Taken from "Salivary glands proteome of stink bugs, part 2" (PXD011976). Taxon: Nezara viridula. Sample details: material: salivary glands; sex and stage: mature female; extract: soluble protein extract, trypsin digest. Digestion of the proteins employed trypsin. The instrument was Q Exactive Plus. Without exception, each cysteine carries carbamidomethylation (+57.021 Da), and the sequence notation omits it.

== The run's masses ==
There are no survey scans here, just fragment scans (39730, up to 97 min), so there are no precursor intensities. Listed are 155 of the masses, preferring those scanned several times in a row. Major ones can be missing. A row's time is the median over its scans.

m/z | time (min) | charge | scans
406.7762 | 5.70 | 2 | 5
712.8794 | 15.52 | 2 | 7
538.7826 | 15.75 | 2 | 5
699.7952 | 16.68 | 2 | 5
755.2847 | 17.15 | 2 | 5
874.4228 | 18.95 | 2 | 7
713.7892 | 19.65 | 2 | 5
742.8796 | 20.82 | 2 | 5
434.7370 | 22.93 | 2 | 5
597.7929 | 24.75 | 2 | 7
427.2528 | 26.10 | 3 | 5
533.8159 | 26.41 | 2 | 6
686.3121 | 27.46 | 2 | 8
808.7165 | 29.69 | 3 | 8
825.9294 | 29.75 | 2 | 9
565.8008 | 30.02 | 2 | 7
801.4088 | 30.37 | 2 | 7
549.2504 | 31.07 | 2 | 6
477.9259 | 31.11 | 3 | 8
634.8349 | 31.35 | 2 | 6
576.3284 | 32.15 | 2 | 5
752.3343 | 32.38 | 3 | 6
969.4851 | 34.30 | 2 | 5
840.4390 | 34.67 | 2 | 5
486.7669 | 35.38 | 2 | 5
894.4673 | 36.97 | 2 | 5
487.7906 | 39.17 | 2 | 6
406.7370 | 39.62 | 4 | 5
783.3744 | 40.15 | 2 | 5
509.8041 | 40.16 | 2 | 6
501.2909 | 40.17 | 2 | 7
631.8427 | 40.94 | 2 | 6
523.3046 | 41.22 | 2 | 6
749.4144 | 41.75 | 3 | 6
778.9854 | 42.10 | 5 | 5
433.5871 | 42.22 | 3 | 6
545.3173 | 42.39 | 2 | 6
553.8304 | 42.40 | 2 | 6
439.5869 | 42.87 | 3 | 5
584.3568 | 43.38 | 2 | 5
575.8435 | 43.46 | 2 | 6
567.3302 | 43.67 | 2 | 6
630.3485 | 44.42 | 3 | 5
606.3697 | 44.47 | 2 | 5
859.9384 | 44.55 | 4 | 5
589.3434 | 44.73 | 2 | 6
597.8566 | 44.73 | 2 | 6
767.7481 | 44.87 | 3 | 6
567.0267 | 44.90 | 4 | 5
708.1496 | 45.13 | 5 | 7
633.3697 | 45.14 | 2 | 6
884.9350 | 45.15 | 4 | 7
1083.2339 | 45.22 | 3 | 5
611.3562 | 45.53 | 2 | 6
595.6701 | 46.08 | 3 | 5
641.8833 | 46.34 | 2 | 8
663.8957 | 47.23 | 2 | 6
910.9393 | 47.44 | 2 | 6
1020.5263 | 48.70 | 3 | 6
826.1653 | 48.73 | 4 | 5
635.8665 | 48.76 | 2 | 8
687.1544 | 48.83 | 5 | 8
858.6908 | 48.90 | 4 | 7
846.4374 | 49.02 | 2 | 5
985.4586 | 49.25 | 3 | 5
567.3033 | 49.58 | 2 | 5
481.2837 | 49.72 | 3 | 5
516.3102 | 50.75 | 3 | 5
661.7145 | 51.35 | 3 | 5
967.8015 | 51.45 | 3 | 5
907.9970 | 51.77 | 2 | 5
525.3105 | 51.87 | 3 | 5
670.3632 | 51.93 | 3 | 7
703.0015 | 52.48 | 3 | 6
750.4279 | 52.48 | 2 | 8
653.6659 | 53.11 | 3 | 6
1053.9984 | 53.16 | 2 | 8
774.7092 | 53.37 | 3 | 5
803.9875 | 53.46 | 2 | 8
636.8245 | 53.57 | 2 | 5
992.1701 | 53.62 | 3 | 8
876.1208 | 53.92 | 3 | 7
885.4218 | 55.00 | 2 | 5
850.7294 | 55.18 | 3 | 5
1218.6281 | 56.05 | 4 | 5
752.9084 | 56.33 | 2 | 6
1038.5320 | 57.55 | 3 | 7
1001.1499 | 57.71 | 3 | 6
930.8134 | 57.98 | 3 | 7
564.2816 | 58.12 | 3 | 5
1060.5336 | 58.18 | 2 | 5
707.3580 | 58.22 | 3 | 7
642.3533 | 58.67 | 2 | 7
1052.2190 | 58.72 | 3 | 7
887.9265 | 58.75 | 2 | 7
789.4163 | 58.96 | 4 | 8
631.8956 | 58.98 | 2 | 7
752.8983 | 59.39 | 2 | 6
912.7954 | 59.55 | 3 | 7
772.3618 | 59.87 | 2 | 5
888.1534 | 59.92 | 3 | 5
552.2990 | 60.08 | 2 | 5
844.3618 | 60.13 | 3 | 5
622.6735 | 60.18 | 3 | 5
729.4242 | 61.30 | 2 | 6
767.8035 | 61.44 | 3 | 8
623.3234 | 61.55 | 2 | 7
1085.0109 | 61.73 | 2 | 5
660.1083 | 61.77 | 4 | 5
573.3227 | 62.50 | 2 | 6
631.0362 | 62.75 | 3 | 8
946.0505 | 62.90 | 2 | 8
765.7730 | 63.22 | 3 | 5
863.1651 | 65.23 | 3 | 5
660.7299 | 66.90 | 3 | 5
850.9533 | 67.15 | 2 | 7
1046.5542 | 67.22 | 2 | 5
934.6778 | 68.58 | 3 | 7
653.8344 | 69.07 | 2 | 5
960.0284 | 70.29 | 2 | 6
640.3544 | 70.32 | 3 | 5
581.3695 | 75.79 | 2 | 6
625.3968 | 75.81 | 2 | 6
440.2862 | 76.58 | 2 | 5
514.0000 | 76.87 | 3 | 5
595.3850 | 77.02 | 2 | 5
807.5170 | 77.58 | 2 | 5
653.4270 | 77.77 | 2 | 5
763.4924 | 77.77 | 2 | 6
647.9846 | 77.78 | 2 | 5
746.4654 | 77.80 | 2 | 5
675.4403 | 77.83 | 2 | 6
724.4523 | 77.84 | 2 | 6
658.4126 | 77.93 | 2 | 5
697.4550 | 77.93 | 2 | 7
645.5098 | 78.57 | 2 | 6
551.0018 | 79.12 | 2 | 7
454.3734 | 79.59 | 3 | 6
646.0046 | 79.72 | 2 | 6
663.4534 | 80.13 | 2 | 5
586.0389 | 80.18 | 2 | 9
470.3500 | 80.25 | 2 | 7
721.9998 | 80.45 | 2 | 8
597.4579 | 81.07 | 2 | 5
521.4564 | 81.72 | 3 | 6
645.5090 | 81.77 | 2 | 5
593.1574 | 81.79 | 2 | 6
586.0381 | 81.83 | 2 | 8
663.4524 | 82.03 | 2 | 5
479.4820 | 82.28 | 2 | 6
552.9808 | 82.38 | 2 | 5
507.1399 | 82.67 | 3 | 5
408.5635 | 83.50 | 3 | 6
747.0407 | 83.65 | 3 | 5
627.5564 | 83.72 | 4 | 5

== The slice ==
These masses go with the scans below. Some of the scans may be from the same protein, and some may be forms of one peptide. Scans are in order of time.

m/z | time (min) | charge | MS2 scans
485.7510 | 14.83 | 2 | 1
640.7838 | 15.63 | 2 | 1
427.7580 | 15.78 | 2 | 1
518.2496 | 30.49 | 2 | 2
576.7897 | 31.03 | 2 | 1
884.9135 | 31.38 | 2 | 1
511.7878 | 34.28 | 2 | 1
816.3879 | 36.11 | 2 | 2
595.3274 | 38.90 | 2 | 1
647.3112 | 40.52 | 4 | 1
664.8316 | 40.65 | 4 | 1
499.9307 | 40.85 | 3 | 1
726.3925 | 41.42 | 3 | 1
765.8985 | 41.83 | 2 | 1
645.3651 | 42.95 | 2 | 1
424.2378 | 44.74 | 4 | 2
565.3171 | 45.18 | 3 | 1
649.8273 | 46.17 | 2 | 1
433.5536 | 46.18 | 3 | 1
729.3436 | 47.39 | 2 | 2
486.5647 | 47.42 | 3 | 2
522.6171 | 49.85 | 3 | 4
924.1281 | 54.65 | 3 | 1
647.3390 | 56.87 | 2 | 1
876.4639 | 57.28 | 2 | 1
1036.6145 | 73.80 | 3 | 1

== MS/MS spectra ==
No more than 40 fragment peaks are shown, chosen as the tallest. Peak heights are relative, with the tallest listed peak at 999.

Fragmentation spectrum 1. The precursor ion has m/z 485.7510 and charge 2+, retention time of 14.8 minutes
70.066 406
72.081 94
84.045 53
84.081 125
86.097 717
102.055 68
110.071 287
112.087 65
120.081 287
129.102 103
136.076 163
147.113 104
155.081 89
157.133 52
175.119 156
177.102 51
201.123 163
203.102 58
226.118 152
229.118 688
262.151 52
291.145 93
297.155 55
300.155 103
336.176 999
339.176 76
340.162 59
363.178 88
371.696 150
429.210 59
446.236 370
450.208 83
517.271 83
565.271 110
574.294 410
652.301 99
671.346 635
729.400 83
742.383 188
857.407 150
Peak labels:
70.066,P immonium
86.097,L/I immonium
112.087,R-NH3 immonium
155.081,int(PG)
175.119,y(1)
201.123,a(2)
226.118,int(APG)
229.118,b(2)
262.151,y(2)
297.155,int(APGA)
300.155,b(3)
336.176,y(7)^2+
363.178,y(8)-NH3^2+
371.696,y(8)^2+
429.210,y(9)^2+
446.236,y(4)
517.271,y(5)
574.294,y(6)
671.346,y(7)
742.383,y(8)
857.407,y(9)
Peptide candidates:
  IDAPGAPSSR [firm]

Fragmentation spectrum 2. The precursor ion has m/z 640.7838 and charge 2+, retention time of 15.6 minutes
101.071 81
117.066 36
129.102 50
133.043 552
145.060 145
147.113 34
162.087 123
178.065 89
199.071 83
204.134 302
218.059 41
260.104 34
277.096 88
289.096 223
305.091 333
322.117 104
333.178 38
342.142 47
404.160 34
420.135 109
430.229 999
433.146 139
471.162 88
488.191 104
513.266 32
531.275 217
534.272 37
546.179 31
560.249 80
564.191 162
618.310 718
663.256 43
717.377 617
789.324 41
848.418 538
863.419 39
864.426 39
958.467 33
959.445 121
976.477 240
Peak labels:
101.071,Q immonium
117.066,a(2)
129.102,y(1)-H2O
133.043,C(cam) immonium
145.060,b(2)
147.113,y(1)
204.134,y(2)
218.059,int(GC)
260.104,int(QM)
277.096,a(3)
289.096,int(CQ)
305.091,b(3)
333.178,y(3)
420.135,int(CQM)
430.229,y(4)
433.146,b(4)
513.266,y(5)-H2O
531.275,y(5)
546.179,b(5)-H2O
560.249,y(10)-NH3^2+
564.191,b(5)
618.310,y(6)
663.256,b(6)
717.377,y(7)
848.418,y(8)
958.467,y(9)-H2O
959.445,y(9)-NH3
976.477,y(9)
Peptide candidates:
  SGCQMVSTPEGK [firm]

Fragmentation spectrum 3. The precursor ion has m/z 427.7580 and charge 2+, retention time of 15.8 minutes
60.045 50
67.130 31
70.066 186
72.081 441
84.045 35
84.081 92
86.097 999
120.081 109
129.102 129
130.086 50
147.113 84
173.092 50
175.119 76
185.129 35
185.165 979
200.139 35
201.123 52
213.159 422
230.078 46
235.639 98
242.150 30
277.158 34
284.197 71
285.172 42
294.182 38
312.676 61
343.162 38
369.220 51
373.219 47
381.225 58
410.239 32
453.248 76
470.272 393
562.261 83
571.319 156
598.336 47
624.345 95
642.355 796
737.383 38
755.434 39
Peak labels:
70.066,P immonium
72.081,V immonium
86.097,L/I immonium
173.092,int(AT)
175.119,y(1)
185.129,int(IA)
185.165,a(2)
213.159,b(2)
235.639,y(4)^2+
277.158,y(5)-H2O^2+
284.197,b(3)
312.676,y(6)-H2O^2+
369.220,y(7)-H2O^2+
373.219,y(3)
453.248,y(4)-NH3
470.272,y(4)
571.319,y(5)
624.345,y(6)-H2O
642.355,y(6)
755.434,y(7)
Peptide candidates:
  VIATPPTR [firm]

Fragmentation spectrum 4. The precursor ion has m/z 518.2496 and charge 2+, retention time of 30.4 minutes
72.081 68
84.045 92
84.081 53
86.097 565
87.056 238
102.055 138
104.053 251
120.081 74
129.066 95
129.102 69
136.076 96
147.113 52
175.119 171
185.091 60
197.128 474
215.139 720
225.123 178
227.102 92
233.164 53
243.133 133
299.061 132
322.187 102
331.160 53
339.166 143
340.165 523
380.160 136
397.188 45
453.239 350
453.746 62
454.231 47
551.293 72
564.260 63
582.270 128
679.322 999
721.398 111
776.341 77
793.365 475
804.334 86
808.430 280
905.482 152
Peak labels:
84.045,E-H2O immonium
86.097,L/I immonium
87.056,N immonium
102.055,a(1)
104.053,M immonium
120.081,F immonium
175.119,y(1)
215.139,a(2)
225.123,b(2)-H2O
227.102,int(PE)
243.133,b(2)
322.187,y(2)
331.160,y(5)-H2O^2+
339.166,b(3)-H2O
340.165,y(5)^2+
397.188,y(6)^2+
454.231,b(4)
564.260,y(4)-H2O
582.270,y(4)
679.322,y(5)
776.341,y(6)-NH3
793.365,y(6)
Peptide candidates:
  EINPEMFR [firm]

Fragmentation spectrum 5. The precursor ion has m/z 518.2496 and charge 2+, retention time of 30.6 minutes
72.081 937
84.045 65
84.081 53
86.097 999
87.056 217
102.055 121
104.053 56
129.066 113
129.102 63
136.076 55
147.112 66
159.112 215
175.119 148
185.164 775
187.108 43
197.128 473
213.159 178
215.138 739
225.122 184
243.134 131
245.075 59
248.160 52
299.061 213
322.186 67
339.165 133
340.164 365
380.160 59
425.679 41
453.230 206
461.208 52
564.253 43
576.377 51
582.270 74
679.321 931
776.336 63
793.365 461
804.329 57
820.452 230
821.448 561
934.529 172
Same precursor as scan 4 and at about the same time. Shared peaks include scan 4's b(2), y(1), y(2), y(4), y(5), y(5)^2+ and y(6).
Peak labels:
84.045,E-H2O immonium
86.097,L/I immonium
87.056,N immonium
102.055,a(1)
104.053,M immonium
175.119,y(1)
215.138,a(2)
225.122,b(2)-H2O
243.134,b(2)
322.186,y(2)
339.165,b(3)-H2O
340.164,y(5)^2+
453.230,y(3)
564.253,y(4)-H2O
582.270,y(4)
679.321,y(5)
776.336,y(6)-NH3
793.365,y(6)
Peptide candidates:
  EINPEMFR [firm]

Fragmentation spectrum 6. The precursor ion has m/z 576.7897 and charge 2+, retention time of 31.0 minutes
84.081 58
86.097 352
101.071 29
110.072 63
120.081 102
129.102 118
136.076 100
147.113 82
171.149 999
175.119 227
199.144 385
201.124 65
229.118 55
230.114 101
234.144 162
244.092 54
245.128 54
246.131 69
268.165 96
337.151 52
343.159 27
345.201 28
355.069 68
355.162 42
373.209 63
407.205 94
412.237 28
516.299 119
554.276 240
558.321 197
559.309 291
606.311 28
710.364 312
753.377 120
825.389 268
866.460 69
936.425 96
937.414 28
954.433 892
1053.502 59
Peak labels:
120.081,F immonium
171.149,a(2)
175.119,y(1)
199.144,b(2)
201.124,int(VE-CO)
229.118,int(VE)
407.205,y(3)
554.276,y(4)
710.364,y(6)
825.389,y(7)
936.425,y(8)-H2O
937.414,y(8)-NH3
954.433,y(8)
1053.502,y(9)
Peptide candidates:
  VVEDGVFTMR [firm]

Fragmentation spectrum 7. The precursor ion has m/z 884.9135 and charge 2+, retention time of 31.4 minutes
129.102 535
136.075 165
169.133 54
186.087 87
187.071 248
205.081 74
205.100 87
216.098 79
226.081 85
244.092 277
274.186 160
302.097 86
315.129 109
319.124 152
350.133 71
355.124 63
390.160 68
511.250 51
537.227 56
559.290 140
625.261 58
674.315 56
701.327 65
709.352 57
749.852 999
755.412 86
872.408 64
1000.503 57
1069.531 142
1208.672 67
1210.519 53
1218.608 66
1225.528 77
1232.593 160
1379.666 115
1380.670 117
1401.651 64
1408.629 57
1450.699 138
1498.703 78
Peak labels:
136.075,Y immonium
186.087,int(GAG)
187.071,y(2)-H2O
205.081,y(2)
205.100,a(2)
302.097,y(3)-NH3
315.129,int(ANE)
319.124,y(3)
350.133,int(GEY)
390.160,y(4)
511.250,int(PVGAGE)
537.227,y(5)
559.290,b(5)
755.412,b(7)
1069.531,b(11)
1210.519,y(12)
1232.593,b(12)
1379.666,b(13)
1380.670,b(13) iso1
1408.629,y(14)
1450.699,b(14)
Peptide candidates:
  TMKPTPVGAGEYFANEG [firm]

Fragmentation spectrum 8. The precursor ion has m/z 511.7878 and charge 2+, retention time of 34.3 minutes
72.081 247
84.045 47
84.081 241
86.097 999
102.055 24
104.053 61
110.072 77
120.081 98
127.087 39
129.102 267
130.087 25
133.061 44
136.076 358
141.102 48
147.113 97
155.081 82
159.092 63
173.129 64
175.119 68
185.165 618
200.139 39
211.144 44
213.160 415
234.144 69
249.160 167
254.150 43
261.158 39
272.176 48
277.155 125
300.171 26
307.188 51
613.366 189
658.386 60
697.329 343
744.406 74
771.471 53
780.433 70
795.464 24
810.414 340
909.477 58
Peak labels:
72.081,V immonium
84.081,K-NH3 immonium
86.097,L/I immonium
129.102,y(1)-H2O
130.087,y(1)-NH3
136.076,Y immonium
147.113,y(1)
159.092,W immonium
185.165,a(2)
213.160,b(2)
234.144,y(2)
272.176,int(IW-CO)
300.171,int(IW)
697.329,y(6)
810.414,y(7)
909.477,y(8)
Peptide candidates:
  IVIWGGYSK [firm]

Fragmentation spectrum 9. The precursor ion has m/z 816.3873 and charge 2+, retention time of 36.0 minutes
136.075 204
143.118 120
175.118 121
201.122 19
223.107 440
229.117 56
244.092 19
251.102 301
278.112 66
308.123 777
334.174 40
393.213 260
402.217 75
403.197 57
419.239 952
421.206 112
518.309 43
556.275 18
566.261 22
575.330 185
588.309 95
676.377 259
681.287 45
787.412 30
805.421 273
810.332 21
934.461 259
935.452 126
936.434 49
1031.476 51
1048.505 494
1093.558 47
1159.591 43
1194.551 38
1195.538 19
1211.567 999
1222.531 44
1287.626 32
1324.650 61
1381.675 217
Peak labels:
136.075,Y immonium
175.118,y(1)
223.107,a(2)
244.092,int(NE)
251.102,b(2)
278.112,int(YN)
308.123,b(3)
334.174,int(YGI)
393.213,a(4)
402.217,y(3)-NH3
403.197,b(4)-H2O
419.239,y(3)
421.206,b(4)
518.309,y(4)
566.261,b(5)-H2O
575.330,y(5)
676.377,y(6)
681.287,b(6)-NH3
787.412,y(7)-H2O
805.421,y(7)
810.332,b(7)-NH3
934.461,y(8)
1031.476,y(9)-NH3
1048.505,y(9)
1194.551,y(10)-NH3
1211.567,y(10)
1324.650,y(11)
1381.675,y(12)
Peptide candidates:
  SYGIYNEETGVPFR [firm]

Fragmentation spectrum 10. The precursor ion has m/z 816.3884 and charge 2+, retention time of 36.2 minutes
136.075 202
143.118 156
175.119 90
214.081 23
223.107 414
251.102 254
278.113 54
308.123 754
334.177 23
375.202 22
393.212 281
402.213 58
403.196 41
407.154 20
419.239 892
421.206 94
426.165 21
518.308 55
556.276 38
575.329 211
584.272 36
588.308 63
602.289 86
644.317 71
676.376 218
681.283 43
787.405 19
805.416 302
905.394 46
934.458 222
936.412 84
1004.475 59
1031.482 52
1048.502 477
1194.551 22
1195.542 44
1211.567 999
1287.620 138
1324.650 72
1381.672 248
Same precursor as scan 9 and at about the same time. The peaks in common include scan 9's y(5), y(6), y(7), y(8), y(9), y(10), y(11) and y(12).
Peak labels:
136.075,Y immonium
175.119,y(1)
223.107,a(2)
251.102,b(2)
278.113,int(YN)
308.123,b(3)
334.177,int(YGI)
393.212,a(4)
402.213,y(3)-NH3
403.196,b(4)-H2O
407.154,int(YNE)
419.239,y(3)
421.206,b(4)
518.308,y(4)
556.276,a(5)
575.329,y(5)
584.272,b(5)
676.376,y(6)
681.283,b(6)-NH3
787.405,y(7)-H2O
805.416,y(7)
934.458,y(8)
1031.482,y(9)-NH3
1048.502,y(9)
1211.567,y(10)
1324.650,y(11)
1381.672,y(12)
Peptide candidates:
  SYGIYNEETGVPFR [firm]

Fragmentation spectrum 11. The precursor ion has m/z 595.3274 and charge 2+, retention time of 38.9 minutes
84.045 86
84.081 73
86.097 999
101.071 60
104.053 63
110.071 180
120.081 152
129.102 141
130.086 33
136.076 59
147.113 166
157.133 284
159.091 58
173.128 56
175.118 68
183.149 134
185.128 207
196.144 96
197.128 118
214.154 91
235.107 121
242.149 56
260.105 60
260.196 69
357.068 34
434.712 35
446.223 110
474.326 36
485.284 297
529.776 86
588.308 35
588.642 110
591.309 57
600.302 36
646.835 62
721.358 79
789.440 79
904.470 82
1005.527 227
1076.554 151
Peak labels:
84.045,E-H2O immonium
84.081,K-NH3 immonium
86.097,L/I immonium
129.102,y(1)-H2O
130.086,y(1)-NH3
147.113,y(1)
157.133,a(2)
159.091,W immonium
185.128,b(2)
260.196,y(2)
474.326,y(4)
529.776,y(9)-H2O^2+
789.440,y(6)
904.470,y(7)
1005.527,y(8)
1076.554,y(9)
Peptide candidates:
  IATDEWTLIK [firm]

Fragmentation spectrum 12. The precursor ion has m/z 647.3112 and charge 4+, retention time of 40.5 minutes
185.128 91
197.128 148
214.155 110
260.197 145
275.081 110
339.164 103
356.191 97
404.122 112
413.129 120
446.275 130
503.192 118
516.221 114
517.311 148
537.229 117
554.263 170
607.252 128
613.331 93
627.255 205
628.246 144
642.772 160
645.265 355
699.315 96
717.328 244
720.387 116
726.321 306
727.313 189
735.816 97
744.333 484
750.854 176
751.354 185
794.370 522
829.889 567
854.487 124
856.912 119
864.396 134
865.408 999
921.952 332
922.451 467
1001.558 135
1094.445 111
Peak labels:
185.128,int(IA)
214.155,a(2)
260.197,y(2)
275.081,int(NC)
339.164,b(3)-NH3
356.191,b(3)
404.122,int(NCE)
446.275,y(3)
503.192,int(NCEV)
516.221,b(4)
517.311,y(4)
613.331,y(10)^2+
627.255,b(5)-H2O
645.265,b(5)
726.321,b(6)-H2O
727.313,b(6)-NH3
744.333,b(6)
750.854,y(12)^2+
751.354,y(12)^2+ iso1
794.370,y(13)^2+
829.889,y(14)^2+
854.487,y(7)
865.408,y(15)^2+
921.952,y(16)^2+
922.451,y(16)^2+ iso1
1001.558,y(8)
Peptide candidates:
  QINCEVIAASCDSHFSHLAWIK [firm]

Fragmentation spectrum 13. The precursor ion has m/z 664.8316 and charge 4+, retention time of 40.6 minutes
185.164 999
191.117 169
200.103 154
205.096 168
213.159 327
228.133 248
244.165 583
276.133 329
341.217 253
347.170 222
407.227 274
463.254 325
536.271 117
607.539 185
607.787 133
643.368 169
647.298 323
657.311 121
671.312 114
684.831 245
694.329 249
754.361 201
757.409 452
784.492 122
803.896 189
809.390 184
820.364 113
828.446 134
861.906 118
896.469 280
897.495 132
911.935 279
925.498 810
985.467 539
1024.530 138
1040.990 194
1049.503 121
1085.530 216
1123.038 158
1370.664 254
Peak labels:
185.164,a(2)
200.103,int(QA)
213.159,b(2)
228.133,int(VQ)
276.133,int(FQ)
341.217,b(3)
347.170,int(QAF)
463.254,y(8)^2+
536.271,y(14)^3+
643.368,y(5)
657.311,y(17)^3+
754.361,y(13)^2+
757.409,y(6)
803.896,y(14)^2+
828.446,y(7)
911.935,y(16)^2+
925.498,y(8)
985.467,y(17)^2+
1040.990,y(18)-NH3^2+
1049.503,y(18)^2+
1085.530,y(9)
1123.038,y(19)^2+
1370.664,y(12)
Peptide candidates:
  LVQAFQFTDVHGEVCPANWRPGK [firm]

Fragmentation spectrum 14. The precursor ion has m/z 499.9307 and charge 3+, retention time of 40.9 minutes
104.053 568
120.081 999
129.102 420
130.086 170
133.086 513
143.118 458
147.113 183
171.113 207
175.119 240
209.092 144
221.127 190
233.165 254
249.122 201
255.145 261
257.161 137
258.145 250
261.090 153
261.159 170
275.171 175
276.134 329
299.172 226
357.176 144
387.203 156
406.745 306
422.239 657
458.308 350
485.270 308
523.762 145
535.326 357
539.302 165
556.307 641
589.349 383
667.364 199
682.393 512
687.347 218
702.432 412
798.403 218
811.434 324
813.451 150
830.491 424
Peak labels:
104.053,M immonium
120.081,F immonium
129.102,y(1)-H2O
130.086,y(1)-NH3
143.118,int(VA-CO)
147.113,y(1)
171.113,int(VA)
233.165,int(FI-CO)
257.161,y(2)-H2O
258.145,y(2)-NH3
261.090,int(ME)
261.159,int(FI)
275.171,y(2)
276.134,int(FQ)
357.176,int(ADVA)
422.239,y(3)
485.270,b(5)
535.326,y(4)
556.307,b(6)
682.393,y(5)
687.347,b(7)
811.434,y(6)
Peptide candidates:
  AKADVAMEFIFQK [firm]

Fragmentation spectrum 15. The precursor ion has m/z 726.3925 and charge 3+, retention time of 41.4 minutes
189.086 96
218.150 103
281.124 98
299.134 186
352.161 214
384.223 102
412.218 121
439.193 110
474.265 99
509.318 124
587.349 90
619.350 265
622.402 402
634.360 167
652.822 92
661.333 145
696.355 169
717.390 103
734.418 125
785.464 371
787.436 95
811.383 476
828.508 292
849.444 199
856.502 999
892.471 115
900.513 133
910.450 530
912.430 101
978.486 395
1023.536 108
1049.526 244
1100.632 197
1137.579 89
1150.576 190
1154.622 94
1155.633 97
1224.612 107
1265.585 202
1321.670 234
Peak labels:
218.150,y(2)
281.124,int(PSN-H2O)
299.134,int(PSN)
412.218,int(PSNL)
509.318,b(5)
622.402,b(6)
634.360,b(12)^2+
652.822,y(12)-NH3^2+
661.333,y(12)^2+
696.355,y(6)
785.464,b(7)
811.383,y(7)
828.508,a(8)
856.502,b(8)
910.450,y(8)
1023.536,y(9)
1137.579,y(10)
1154.622,b(11)
1155.633,b(11) iso1
1224.612,y(11)
1321.670,y(12)
Peptide candidates:
  GRPVVLYAPSNLVDTYDVAK [firm]

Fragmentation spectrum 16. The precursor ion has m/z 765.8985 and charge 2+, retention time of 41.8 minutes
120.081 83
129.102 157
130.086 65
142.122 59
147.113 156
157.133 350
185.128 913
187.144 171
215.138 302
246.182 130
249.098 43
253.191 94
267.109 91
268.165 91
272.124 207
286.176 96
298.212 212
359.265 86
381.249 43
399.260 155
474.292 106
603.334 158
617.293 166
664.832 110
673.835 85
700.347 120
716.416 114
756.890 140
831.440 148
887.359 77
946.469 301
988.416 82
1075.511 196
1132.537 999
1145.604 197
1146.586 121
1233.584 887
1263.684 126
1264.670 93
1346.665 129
Peak labels:
129.102,y(1)-H2O
130.086,y(1)-NH3
147.113,y(1)
157.133,a(2)
185.128,b(2)
187.144,int(LT-CO)
215.138,int(LT)
246.182,y(2)
268.165,int(ALT-H2O)
286.176,int(ALT)
298.212,b(3)
359.265,y(3)
381.249,b(4)-H2O
399.260,b(4)
474.292,y(4)
603.334,y(5)
617.293,y(11)^2+
664.832,y(12)-H2O^2+
673.835,y(12)^2+
700.347,b(7)
716.416,y(6)
756.890,p-H2O^2+
831.440,y(7)
946.469,y(8)
1075.511,y(9)
1132.537,y(10)
1233.584,y(11)
1346.665,y(12)
Peptide candidates:
  LALTGEDDIEDIVK [firm]

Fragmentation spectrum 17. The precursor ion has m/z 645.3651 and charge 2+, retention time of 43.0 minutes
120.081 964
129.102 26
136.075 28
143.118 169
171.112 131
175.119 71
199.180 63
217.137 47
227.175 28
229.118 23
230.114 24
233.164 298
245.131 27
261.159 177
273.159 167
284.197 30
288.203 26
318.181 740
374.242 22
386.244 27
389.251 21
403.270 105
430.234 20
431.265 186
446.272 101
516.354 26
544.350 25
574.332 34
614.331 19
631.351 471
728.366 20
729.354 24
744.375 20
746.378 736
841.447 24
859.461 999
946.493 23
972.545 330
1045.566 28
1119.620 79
Peak labels:
120.081,F immonium
143.118,a(2)
171.112,b(2)
175.119,y(1)
199.180,int(II-CO)
227.175,int(II)
229.118,int(ID)
233.164,int(LF-CO)
261.159,int(LF)
288.203,y(2)
318.181,b(3)
374.242,int(LFI)
389.251,y(3)
403.270,a(4)
430.234,y(8)^2+
431.265,b(4)
446.272,y(4)
516.354,a(5)
544.350,b(5)
574.332,y(5)
614.331,y(6)-NH3
631.351,y(6)
728.366,y(7)-H2O
729.354,y(7)-NH3
746.378,y(7)
841.447,y(8)-H2O
859.461,y(8)
972.545,y(9)
1119.620,y(10)
Peptide candidates:
  GLFIIDGQGTLR [firm]

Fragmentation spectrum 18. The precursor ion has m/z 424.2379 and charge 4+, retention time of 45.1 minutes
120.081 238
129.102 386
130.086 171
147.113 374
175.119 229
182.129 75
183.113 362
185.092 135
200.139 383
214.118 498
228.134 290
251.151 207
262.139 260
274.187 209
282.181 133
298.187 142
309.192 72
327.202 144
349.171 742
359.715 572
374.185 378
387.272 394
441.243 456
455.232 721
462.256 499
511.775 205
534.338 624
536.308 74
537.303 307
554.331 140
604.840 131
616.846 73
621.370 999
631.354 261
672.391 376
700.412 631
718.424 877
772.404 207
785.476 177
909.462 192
Peak labels:
129.102,y(1)-H2O
130.086,y(1)-NH3
147.113,y(1)
228.134,int(GGL)
262.139,y(2)
349.171,y(3)
374.185,b(4)
455.232,b(9)^2+
462.256,y(4)
511.775,b(10)^2+
616.846,b(12)^2+
672.391,y(6)
772.404,b(8)
785.476,y(7)
909.462,b(9)
Peptide candidates:
  KMGGLGDLHIPLLSDK [firm]

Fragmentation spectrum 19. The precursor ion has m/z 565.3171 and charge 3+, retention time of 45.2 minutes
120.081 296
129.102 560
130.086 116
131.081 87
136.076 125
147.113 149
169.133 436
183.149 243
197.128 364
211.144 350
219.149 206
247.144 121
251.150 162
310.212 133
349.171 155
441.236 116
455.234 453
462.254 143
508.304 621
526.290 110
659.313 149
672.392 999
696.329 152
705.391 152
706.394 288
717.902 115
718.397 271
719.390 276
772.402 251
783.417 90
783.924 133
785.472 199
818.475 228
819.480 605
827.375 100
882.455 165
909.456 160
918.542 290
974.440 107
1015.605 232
The same neutral mass as scan 18, in a different charge state and at about the same time. Recurring here: that scan's b(8), b(9), b(9)^2+, y(1), y(3), y(4), y(6) and y(7).
Peak labels:
129.102,y(1)-H2O
130.086,y(1)-NH3
147.113,y(1)
349.171,y(3)
455.234,b(9)^2+
462.254,y(4)
526.290,int(PLLSD)
659.313,b(7)
672.392,y(6)
717.902,y(14)^2+
772.402,b(8)
783.417,y(15)^2+
783.924,y(15)^2+ iso1
785.472,y(7)
909.456,b(9)
Peptide candidates:
  KMGGLGDLHIPLLSDK [firm]

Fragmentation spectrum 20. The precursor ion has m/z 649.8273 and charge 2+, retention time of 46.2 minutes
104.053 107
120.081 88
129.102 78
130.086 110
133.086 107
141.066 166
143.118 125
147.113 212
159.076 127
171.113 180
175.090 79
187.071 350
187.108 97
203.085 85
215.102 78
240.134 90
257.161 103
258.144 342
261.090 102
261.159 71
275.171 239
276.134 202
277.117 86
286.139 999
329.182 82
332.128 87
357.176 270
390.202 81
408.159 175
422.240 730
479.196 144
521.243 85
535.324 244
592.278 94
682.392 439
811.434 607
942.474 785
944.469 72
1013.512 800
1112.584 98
Relative to scan 14, this peptide measures about 199.13 Da lighter. Recurring here: that scan's y(1), y(2), y(3), y(4), y(5) and y(6). Moved by the same mass: that scan's b(5) to 286.139 (b(3) here), b(6) to 357.176 (b(4) here).
Peak labels:
104.053,M immonium
120.081,F immonium
129.102,y(1)-H2O
130.086,y(1)-NH3
143.118,int(VA-CO)
147.113,y(1)
159.076,a(2)
171.113,int(VA)
175.090,int(AM-CO)
187.071,b(2)
187.108,int(DV-CO)
203.085,int(AM)
215.102,int(DV)
257.161,y(2)-H2O
258.144,a(3)
261.090,int(ME)
261.159,int(FI)
275.171,y(2)
276.134,int(FQ)
277.117,int(EF)
286.139,b(3)
329.182,a(4)
332.128,int(AME)
357.176,b(4)
390.202,int(EFI)
408.159,int(MEF)
422.240,y(3)
479.196,int(AMEF)
521.243,int(MEFI)
535.324,y(4)
682.392,y(5)
811.434,y(6)
942.474,y(7)
1013.512,y(8)
1112.584,y(9)
Peptide candidates:
  ADVAMEFIFQK [firm]

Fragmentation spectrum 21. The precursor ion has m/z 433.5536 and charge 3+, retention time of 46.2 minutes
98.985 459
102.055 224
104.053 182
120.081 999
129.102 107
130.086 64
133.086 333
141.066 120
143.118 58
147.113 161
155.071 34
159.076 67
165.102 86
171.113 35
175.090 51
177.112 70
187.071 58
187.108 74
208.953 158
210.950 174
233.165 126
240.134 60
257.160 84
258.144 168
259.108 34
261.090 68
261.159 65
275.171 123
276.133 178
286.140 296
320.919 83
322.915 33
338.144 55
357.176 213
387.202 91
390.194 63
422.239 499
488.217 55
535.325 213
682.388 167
Same neutral mass as scan 20, in a different charge state and at about the same time. The peaks in common include scan 20's b(2), b(3), b(4), y(1), y(2), y(3), y(4) and y(5).
Peak labels:
102.055,E immonium
104.053,M immonium
120.081,F immonium
129.102,y(1)-H2O
130.086,y(1)-NH3
143.118,int(VA-CO)
147.113,y(1)
159.076,a(2)
171.113,int(VA)
187.071,b(2)
233.165,int(FI-CO)
257.160,y(2)-H2O
258.144,a(3)
261.090,int(ME)
261.159,int(FI)
275.171,y(2)
276.133,int(FQ)
286.140,b(3)
357.176,b(4)
422.239,y(3)
488.217,b(5)
535.325,y(4)
682.388,y(5)
Peptide candidates:
  ADVAMEFIFQK [firm]

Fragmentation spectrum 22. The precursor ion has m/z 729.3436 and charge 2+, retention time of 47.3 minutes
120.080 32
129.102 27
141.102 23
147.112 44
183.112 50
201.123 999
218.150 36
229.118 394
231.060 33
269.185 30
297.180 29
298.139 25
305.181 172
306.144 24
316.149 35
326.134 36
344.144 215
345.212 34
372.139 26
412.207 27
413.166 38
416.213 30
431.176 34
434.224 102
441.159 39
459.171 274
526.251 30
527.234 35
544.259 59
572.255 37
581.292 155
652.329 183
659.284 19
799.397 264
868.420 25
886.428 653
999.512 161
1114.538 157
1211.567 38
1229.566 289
Peak labels:
120.080,F immonium
129.102,y(1)-H2O
147.112,y(1)
201.123,a(2)
218.150,y(2)
229.118,b(2)
231.060,int(DD)
305.181,y(3)
306.144,int(SFA)
316.149,a(3)
326.134,b(3)-H2O
344.144,b(3)
416.213,y(4)-H2O
431.176,a(4)
434.224,y(4)
441.159,b(4)-H2O
459.171,b(4)
544.259,a(5)
572.255,b(5)
581.292,y(5)
652.329,y(6)
659.284,b(6)
799.397,y(7)
868.420,y(8)-H2O
886.428,y(8)
999.512,y(9)
1114.538,y(10)
1229.566,y(11)
Peptide candidates:
  DLDDLSFAFESAK [firm]

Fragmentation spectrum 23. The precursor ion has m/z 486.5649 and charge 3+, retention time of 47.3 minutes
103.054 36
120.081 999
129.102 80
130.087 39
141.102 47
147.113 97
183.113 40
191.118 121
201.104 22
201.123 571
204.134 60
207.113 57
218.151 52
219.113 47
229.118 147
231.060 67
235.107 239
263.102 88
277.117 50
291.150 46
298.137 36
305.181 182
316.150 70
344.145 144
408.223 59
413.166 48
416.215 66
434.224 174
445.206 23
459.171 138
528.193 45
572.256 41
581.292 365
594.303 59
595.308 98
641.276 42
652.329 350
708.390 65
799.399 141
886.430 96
Same neutral mass as scan 22, at another charge and at about the same time. Recurring here: scan 22's y(1), y(2), y(3), y(4), y(5), y(6), y(7) and y(8).
Peak labels:
120.081,F immonium
129.102,y(1)-H2O
130.087,y(1)-NH3
147.113,y(1)
191.118,int(FA-CO)
201.123,a(2)
207.113,int(SF-CO)
218.151,y(2)
219.113,int(FA)
229.118,b(2)
231.060,int(DD)
235.107,int(SF)
277.117,int(FE)
291.150,y(5)^2+
305.181,y(3)
316.150,a(3)
344.145,b(3)
416.215,y(4)-H2O
434.224,y(4)
459.171,b(4)
572.256,b(5)
581.292,y(5)
641.276,b(6)-H2O
652.329,y(6)
799.399,y(7)
886.430,y(8)
Peptide candidates:
  DLDDLSFAFESAK [firm]

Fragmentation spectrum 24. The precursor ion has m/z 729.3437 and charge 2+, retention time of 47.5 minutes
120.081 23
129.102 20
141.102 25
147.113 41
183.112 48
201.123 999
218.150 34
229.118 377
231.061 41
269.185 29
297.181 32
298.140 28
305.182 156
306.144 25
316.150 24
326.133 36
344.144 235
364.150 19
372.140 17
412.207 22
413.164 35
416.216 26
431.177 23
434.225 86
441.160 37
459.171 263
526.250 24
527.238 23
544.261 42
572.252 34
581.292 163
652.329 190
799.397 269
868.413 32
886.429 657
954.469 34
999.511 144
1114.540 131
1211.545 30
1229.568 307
Same neutral mass as scan 23, at another charge and at about the same time. The peaks in common include scan 23's y(1), y(2), y(3), y(4), y(5), y(6), y(7) and y(8).
Peak labels:
120.081,F immonium
129.102,y(1)-H2O
147.113,y(1)
201.123,a(2)
218.150,y(2)
229.118,b(2)
231.061,int(DD)
305.182,y(3)
306.144,int(SFA)
316.150,a(3)
326.133,b(3)-H2O
344.144,b(3)
364.150,int(FES)
416.216,y(4)-H2O
431.177,a(4)
434.225,y(4)
441.160,b(4)-H2O
459.171,b(4)
544.261,a(5)
572.252,b(5)
581.292,y(5)
652.329,y(6)
799.397,y(7)
868.413,y(8)-H2O
886.429,y(8)
999.511,y(9)
1114.540,y(10)
1211.545,y(11)-H2O
1229.568,y(11)
Peptide candidates:
  DLDDLSFAFESAK [firm]

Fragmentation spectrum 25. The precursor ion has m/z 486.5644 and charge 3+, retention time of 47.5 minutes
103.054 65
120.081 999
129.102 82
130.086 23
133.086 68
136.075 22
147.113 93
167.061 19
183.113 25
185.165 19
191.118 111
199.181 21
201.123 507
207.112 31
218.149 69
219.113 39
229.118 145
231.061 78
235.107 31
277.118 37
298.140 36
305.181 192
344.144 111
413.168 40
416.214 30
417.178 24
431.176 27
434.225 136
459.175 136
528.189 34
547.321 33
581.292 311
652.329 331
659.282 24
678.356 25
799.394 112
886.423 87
The same neutral mass as scan 22, at another charge and at about the same time. The peaks in common include scan 22's y(1), y(2), y(3), y(4), y(5), y(6), y(7) and y(8).
Peak labels:
120.081,F immonium
129.102,y(1)-H2O
130.086,y(1)-NH3
147.113,y(1)
191.118,int(FA-CO)
201.123,a(2)
207.112,int(SF-CO)
218.149,y(2)
219.113,int(FA)
229.118,b(2)
231.061,int(DD)
235.107,int(SF)
277.118,int(FE)
305.181,y(3)
344.144,b(3)
416.214,y(4)-H2O
431.176,a(4)
434.225,y(4)
459.175,b(4)
581.292,y(5)
652.329,y(6)
659.282,b(6)
799.394,y(7)
886.423,y(8)
Peptide candidates:
  DLDDLSFAFESAK [firm]

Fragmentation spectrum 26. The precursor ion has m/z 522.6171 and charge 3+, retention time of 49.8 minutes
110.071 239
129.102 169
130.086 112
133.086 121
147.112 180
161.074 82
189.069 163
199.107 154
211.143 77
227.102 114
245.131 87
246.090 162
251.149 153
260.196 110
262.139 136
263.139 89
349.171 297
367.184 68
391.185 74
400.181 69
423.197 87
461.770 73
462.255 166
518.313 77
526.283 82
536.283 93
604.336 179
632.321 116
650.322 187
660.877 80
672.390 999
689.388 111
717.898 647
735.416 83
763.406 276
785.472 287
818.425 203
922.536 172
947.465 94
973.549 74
Relative to scan 18, this peptide measures about 128.09 Da lighter. Shared peaks include scan 18's y(1), y(2), y(3), y(4), y(6) and y(7). Moved by the same mass, divided by the ion's charge: that scan's b(4) to 246.090 (b(3) here), b(9)^2+ to 391.185 (b(8)^2+ here).
Peak labels:
110.071,H immonium
129.102,y(1)-H2O
130.086,y(1)-NH3
147.112,y(1)
161.074,a(2)
189.069,b(2)
211.143,int(IP)
246.090,b(3)
251.149,int(LH)
262.139,y(2)
349.171,y(3)
391.185,b(8)^2+
423.197,int(GDLH)
461.770,y(8)^2+
462.255,y(4)
518.313,y(9)^2+
526.283,int(PLLSD)
604.336,y(11)^2+
660.877,y(12)^2+
672.390,y(6)
689.388,y(13)^2+
717.898,y(14)^2+
785.472,y(7)
922.536,y(8)
Peptide candidates:
  MGGLGDLHIPLLSDK [firm]

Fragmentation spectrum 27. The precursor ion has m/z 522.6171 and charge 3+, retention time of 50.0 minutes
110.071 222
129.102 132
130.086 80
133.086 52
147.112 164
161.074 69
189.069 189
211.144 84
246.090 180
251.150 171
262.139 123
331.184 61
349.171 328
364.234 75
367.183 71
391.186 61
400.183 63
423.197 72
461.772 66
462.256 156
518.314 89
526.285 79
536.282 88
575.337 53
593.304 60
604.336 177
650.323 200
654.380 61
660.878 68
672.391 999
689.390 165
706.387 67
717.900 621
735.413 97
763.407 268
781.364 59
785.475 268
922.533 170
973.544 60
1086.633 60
Same precursor as scan 26 and at about the same time. The peaks in common include that scan's y(7), y(8), y(8)^2+, y(9)^2+, y(11)^2+, y(12)^2+, y(13)^2+ and y(14)^2+.
Peak labels:
110.071,H immonium
129.102,y(1)-H2O
130.086,y(1)-NH3
147.112,y(1)
161.074,a(2)
189.069,b(2)
211.144,int(IP)
246.090,b(3)
251.150,int(LH)
262.139,y(2)
349.171,y(3)
364.234,int(LHI)
391.186,b(8)^2+
423.197,int(GDLH)
461.772,y(8)^2+
462.256,y(4)
518.314,y(9)^2+
526.285,int(PLLSD)
575.337,y(5)
604.336,y(11)^2+
654.380,y(6)-H2O
660.878,y(12)^2+
672.391,y(6)
689.390,y(13)^2+
717.900,y(14)^2+
781.364,b(8)
785.475,y(7)
922.533,y(8)
Peptide candidates:
  MGGLGDLHIPLLSDK [firm]

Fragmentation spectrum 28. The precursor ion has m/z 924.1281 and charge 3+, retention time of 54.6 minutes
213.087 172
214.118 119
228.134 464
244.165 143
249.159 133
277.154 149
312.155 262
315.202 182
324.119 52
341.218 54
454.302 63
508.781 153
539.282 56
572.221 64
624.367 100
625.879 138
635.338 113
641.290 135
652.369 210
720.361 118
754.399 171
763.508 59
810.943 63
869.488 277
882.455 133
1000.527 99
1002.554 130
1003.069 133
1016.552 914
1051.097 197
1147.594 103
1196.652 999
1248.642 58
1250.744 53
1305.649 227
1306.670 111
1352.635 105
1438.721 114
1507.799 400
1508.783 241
Peak labels:
214.118,b(2)
508.781,y(9)^2+
1016.552,y(9)
1147.594,y(10)
1248.642,y(11)
1352.635,b(12)
Peptide candidates:
  NVTDCLKPGGYFIGTMPNAFEIVAR [good]
Looks chimeric with: LNLPDVPVMPLGGMVPAK [z=2] - b(2) 228.134, y(3) 315.202, b(3) 341.218, b(6) 652.369, y(9) 869.488, y(10) 1000.527, y(12) 1196.652, y(15) 1507.799

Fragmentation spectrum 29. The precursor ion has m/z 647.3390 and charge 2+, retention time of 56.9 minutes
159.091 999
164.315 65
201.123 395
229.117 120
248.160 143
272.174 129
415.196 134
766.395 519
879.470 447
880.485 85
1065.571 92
Peak labels:
159.091,W immonium
201.123,a(2)
229.117,b(2)
248.160,y(2)
415.196,b(3)
766.395,y(6)
879.470,y(7)
Peptide candidates:
  DLWLFELETK [good]

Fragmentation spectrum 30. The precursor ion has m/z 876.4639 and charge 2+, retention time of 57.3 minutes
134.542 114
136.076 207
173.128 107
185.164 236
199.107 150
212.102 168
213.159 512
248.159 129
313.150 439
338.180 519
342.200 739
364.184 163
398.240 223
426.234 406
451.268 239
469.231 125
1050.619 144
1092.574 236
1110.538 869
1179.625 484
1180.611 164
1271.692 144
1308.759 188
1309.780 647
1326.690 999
Peak labels:
199.107,b(2)
248.159,y(2)
313.150,b(3)
398.240,a(4)
426.234,b(4)
1179.625,y(11)
1326.690,y(12)
Peptide candidates:
  TPNIFSAEFLVADVTK [good]

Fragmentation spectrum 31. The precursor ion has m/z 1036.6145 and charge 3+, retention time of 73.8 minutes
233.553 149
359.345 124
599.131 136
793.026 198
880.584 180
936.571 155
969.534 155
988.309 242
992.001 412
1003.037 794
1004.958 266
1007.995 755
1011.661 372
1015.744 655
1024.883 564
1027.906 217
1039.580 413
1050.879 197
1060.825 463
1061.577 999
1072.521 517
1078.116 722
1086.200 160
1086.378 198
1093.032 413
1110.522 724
Peak labels: no assignments
Peptide candidates: no confident match

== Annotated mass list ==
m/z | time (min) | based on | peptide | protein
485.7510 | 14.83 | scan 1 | IDAPGAPSSR | Kelch domain-containing protein 4 (A0A9P0H6I4)
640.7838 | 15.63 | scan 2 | SGCQMVSTPEGK | Kelch domain-containing protein 4 (A0A9P0H6I4)
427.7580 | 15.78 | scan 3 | VIATPPTR | Kelch domain-containing protein 4 (A0A9P0H6I4)
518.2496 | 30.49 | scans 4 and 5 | EINPEMFR | thioredoxin-dependent peroxiredoxin (A0A9P0HLF2)
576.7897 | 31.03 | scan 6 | VVEDGVFTMR | Kelch domain-containing protein 4 (A0A9P0H6I4)
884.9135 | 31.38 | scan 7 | TMKPTPVGAGEYFANEG | thioredoxin-dependent peroxiredoxin (A0A9P0HLF2)
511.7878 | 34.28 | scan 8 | IVIWGGYSK | Kelch domain-containing protein 4 (A0A9P0H6I4)
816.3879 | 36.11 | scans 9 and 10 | SYGIYNEETGVPFR | thioredoxin-dependent peroxiredoxin (A0A9P0HLF2)
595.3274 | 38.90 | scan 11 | IATDEWTLIK | Kelch domain-containing protein 4 (A0A9P0H6I4)
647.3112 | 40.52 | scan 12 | QINCEVIAASCDSHFSHLAWIK | thioredoxin-dependent peroxiredoxin (A0A9P0HLF2)
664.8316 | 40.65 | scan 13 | LVQAFQFTDVHGEVCPANWRPGK | thioredoxin-dependent peroxiredoxin (A0A9P0HLF2)
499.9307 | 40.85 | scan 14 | AKADVAMEFIFQK | Neuropeptide (A0A9P0HV58)
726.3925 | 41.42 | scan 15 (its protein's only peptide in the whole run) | GRPVVLYAPSNLVDTYDVAK | Echinoderm microtubule-associated protein-like 2 (A0A9P0E9W7) (rests on one peptide)
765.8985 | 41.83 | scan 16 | LALTGEDDIEDIVK | Kelch domain-containing protein 4 (A0A9P0H6I4)
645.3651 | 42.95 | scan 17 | GLFIIDGQGTLR | thioredoxin-dependent peroxiredoxin (A0A9P0HLF2)
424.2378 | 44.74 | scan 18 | KMGGLGDLHIPLLSDK | thioredoxin-dependent peroxiredoxin (A0A9P0HLF2)
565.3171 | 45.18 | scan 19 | KMGGLGDLHIPLLSDK | thioredoxin-dependent peroxiredoxin (A0A9P0HLF2)
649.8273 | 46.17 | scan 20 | ADVAMEFIFQK | Neuropeptide (A0A9P0HV58)
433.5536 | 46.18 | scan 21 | ADVAMEFIFQK | Neuropeptide (A0A9P0HV58)
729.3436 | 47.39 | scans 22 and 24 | DLDDLSFAFESAK | Neuropeptide (A0A9P0HV58)
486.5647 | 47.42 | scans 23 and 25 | DLDDLSFAFESAK | Neuropeptide (A0A9P0HV58)
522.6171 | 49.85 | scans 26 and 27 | MGGLGDLHIPLLSDK | thioredoxin-dependent peroxiredoxin (A0A9P0HLF2)
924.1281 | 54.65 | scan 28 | NVTDCLKPGGYFIGTMPNAFEIVAR | mRNA cap guanine-N(7) methyltransferase (A0A9P0E0J2)
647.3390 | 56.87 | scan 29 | DLWLFELETK | Kelch domain-containing protein 4 (A0A9P0H6I4)
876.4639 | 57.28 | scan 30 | TPNIFSAEFLVADVTK | mRNA cap guanine-N(7) methyltransferase (A0A9P0E0J2)
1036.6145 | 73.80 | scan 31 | unknown | -

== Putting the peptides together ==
- Scans 1, 2, 3, 6, 8, 11, 16 and 29: 8 peptides of Kelch domain-containing protein 4 (NEZAVI_LOCUS6421, A0A9P0H6I4). These scans cover residues 31-44, 60-67, 106-115, 158-167, 172-181, 236-256 and 393-402 of its 516 residues.
- Scans 4, 5, 7, 9, 10, 12, 13, 17, 18, 19, 26 and 27: 8 peptides of thioredoxin-dependent peroxiredoxin (NEZAVI_LOCUS12625, A0A9P0HLF2). These scans cover residues 25-32, 65-86, 90-105, 112-137, 156-178 and 180-196 of its 196 residues.
- Scans 14, 20, 21, 22, 23, 24 and 25: 3 peptides of Neuropeptide (NEZAVI_LOCUS15864, A0A9P0HV58). These scans cover residues 251-276 of its 310 residues.
- Scans 28 and 30: 2 peptides of mRNA cap guanine-N(7) methyltransferase (NEZAVI_LOCUS264, A0A9P0E0J2). These scans cover residues 116-131 and 171-195 of its 344 residues.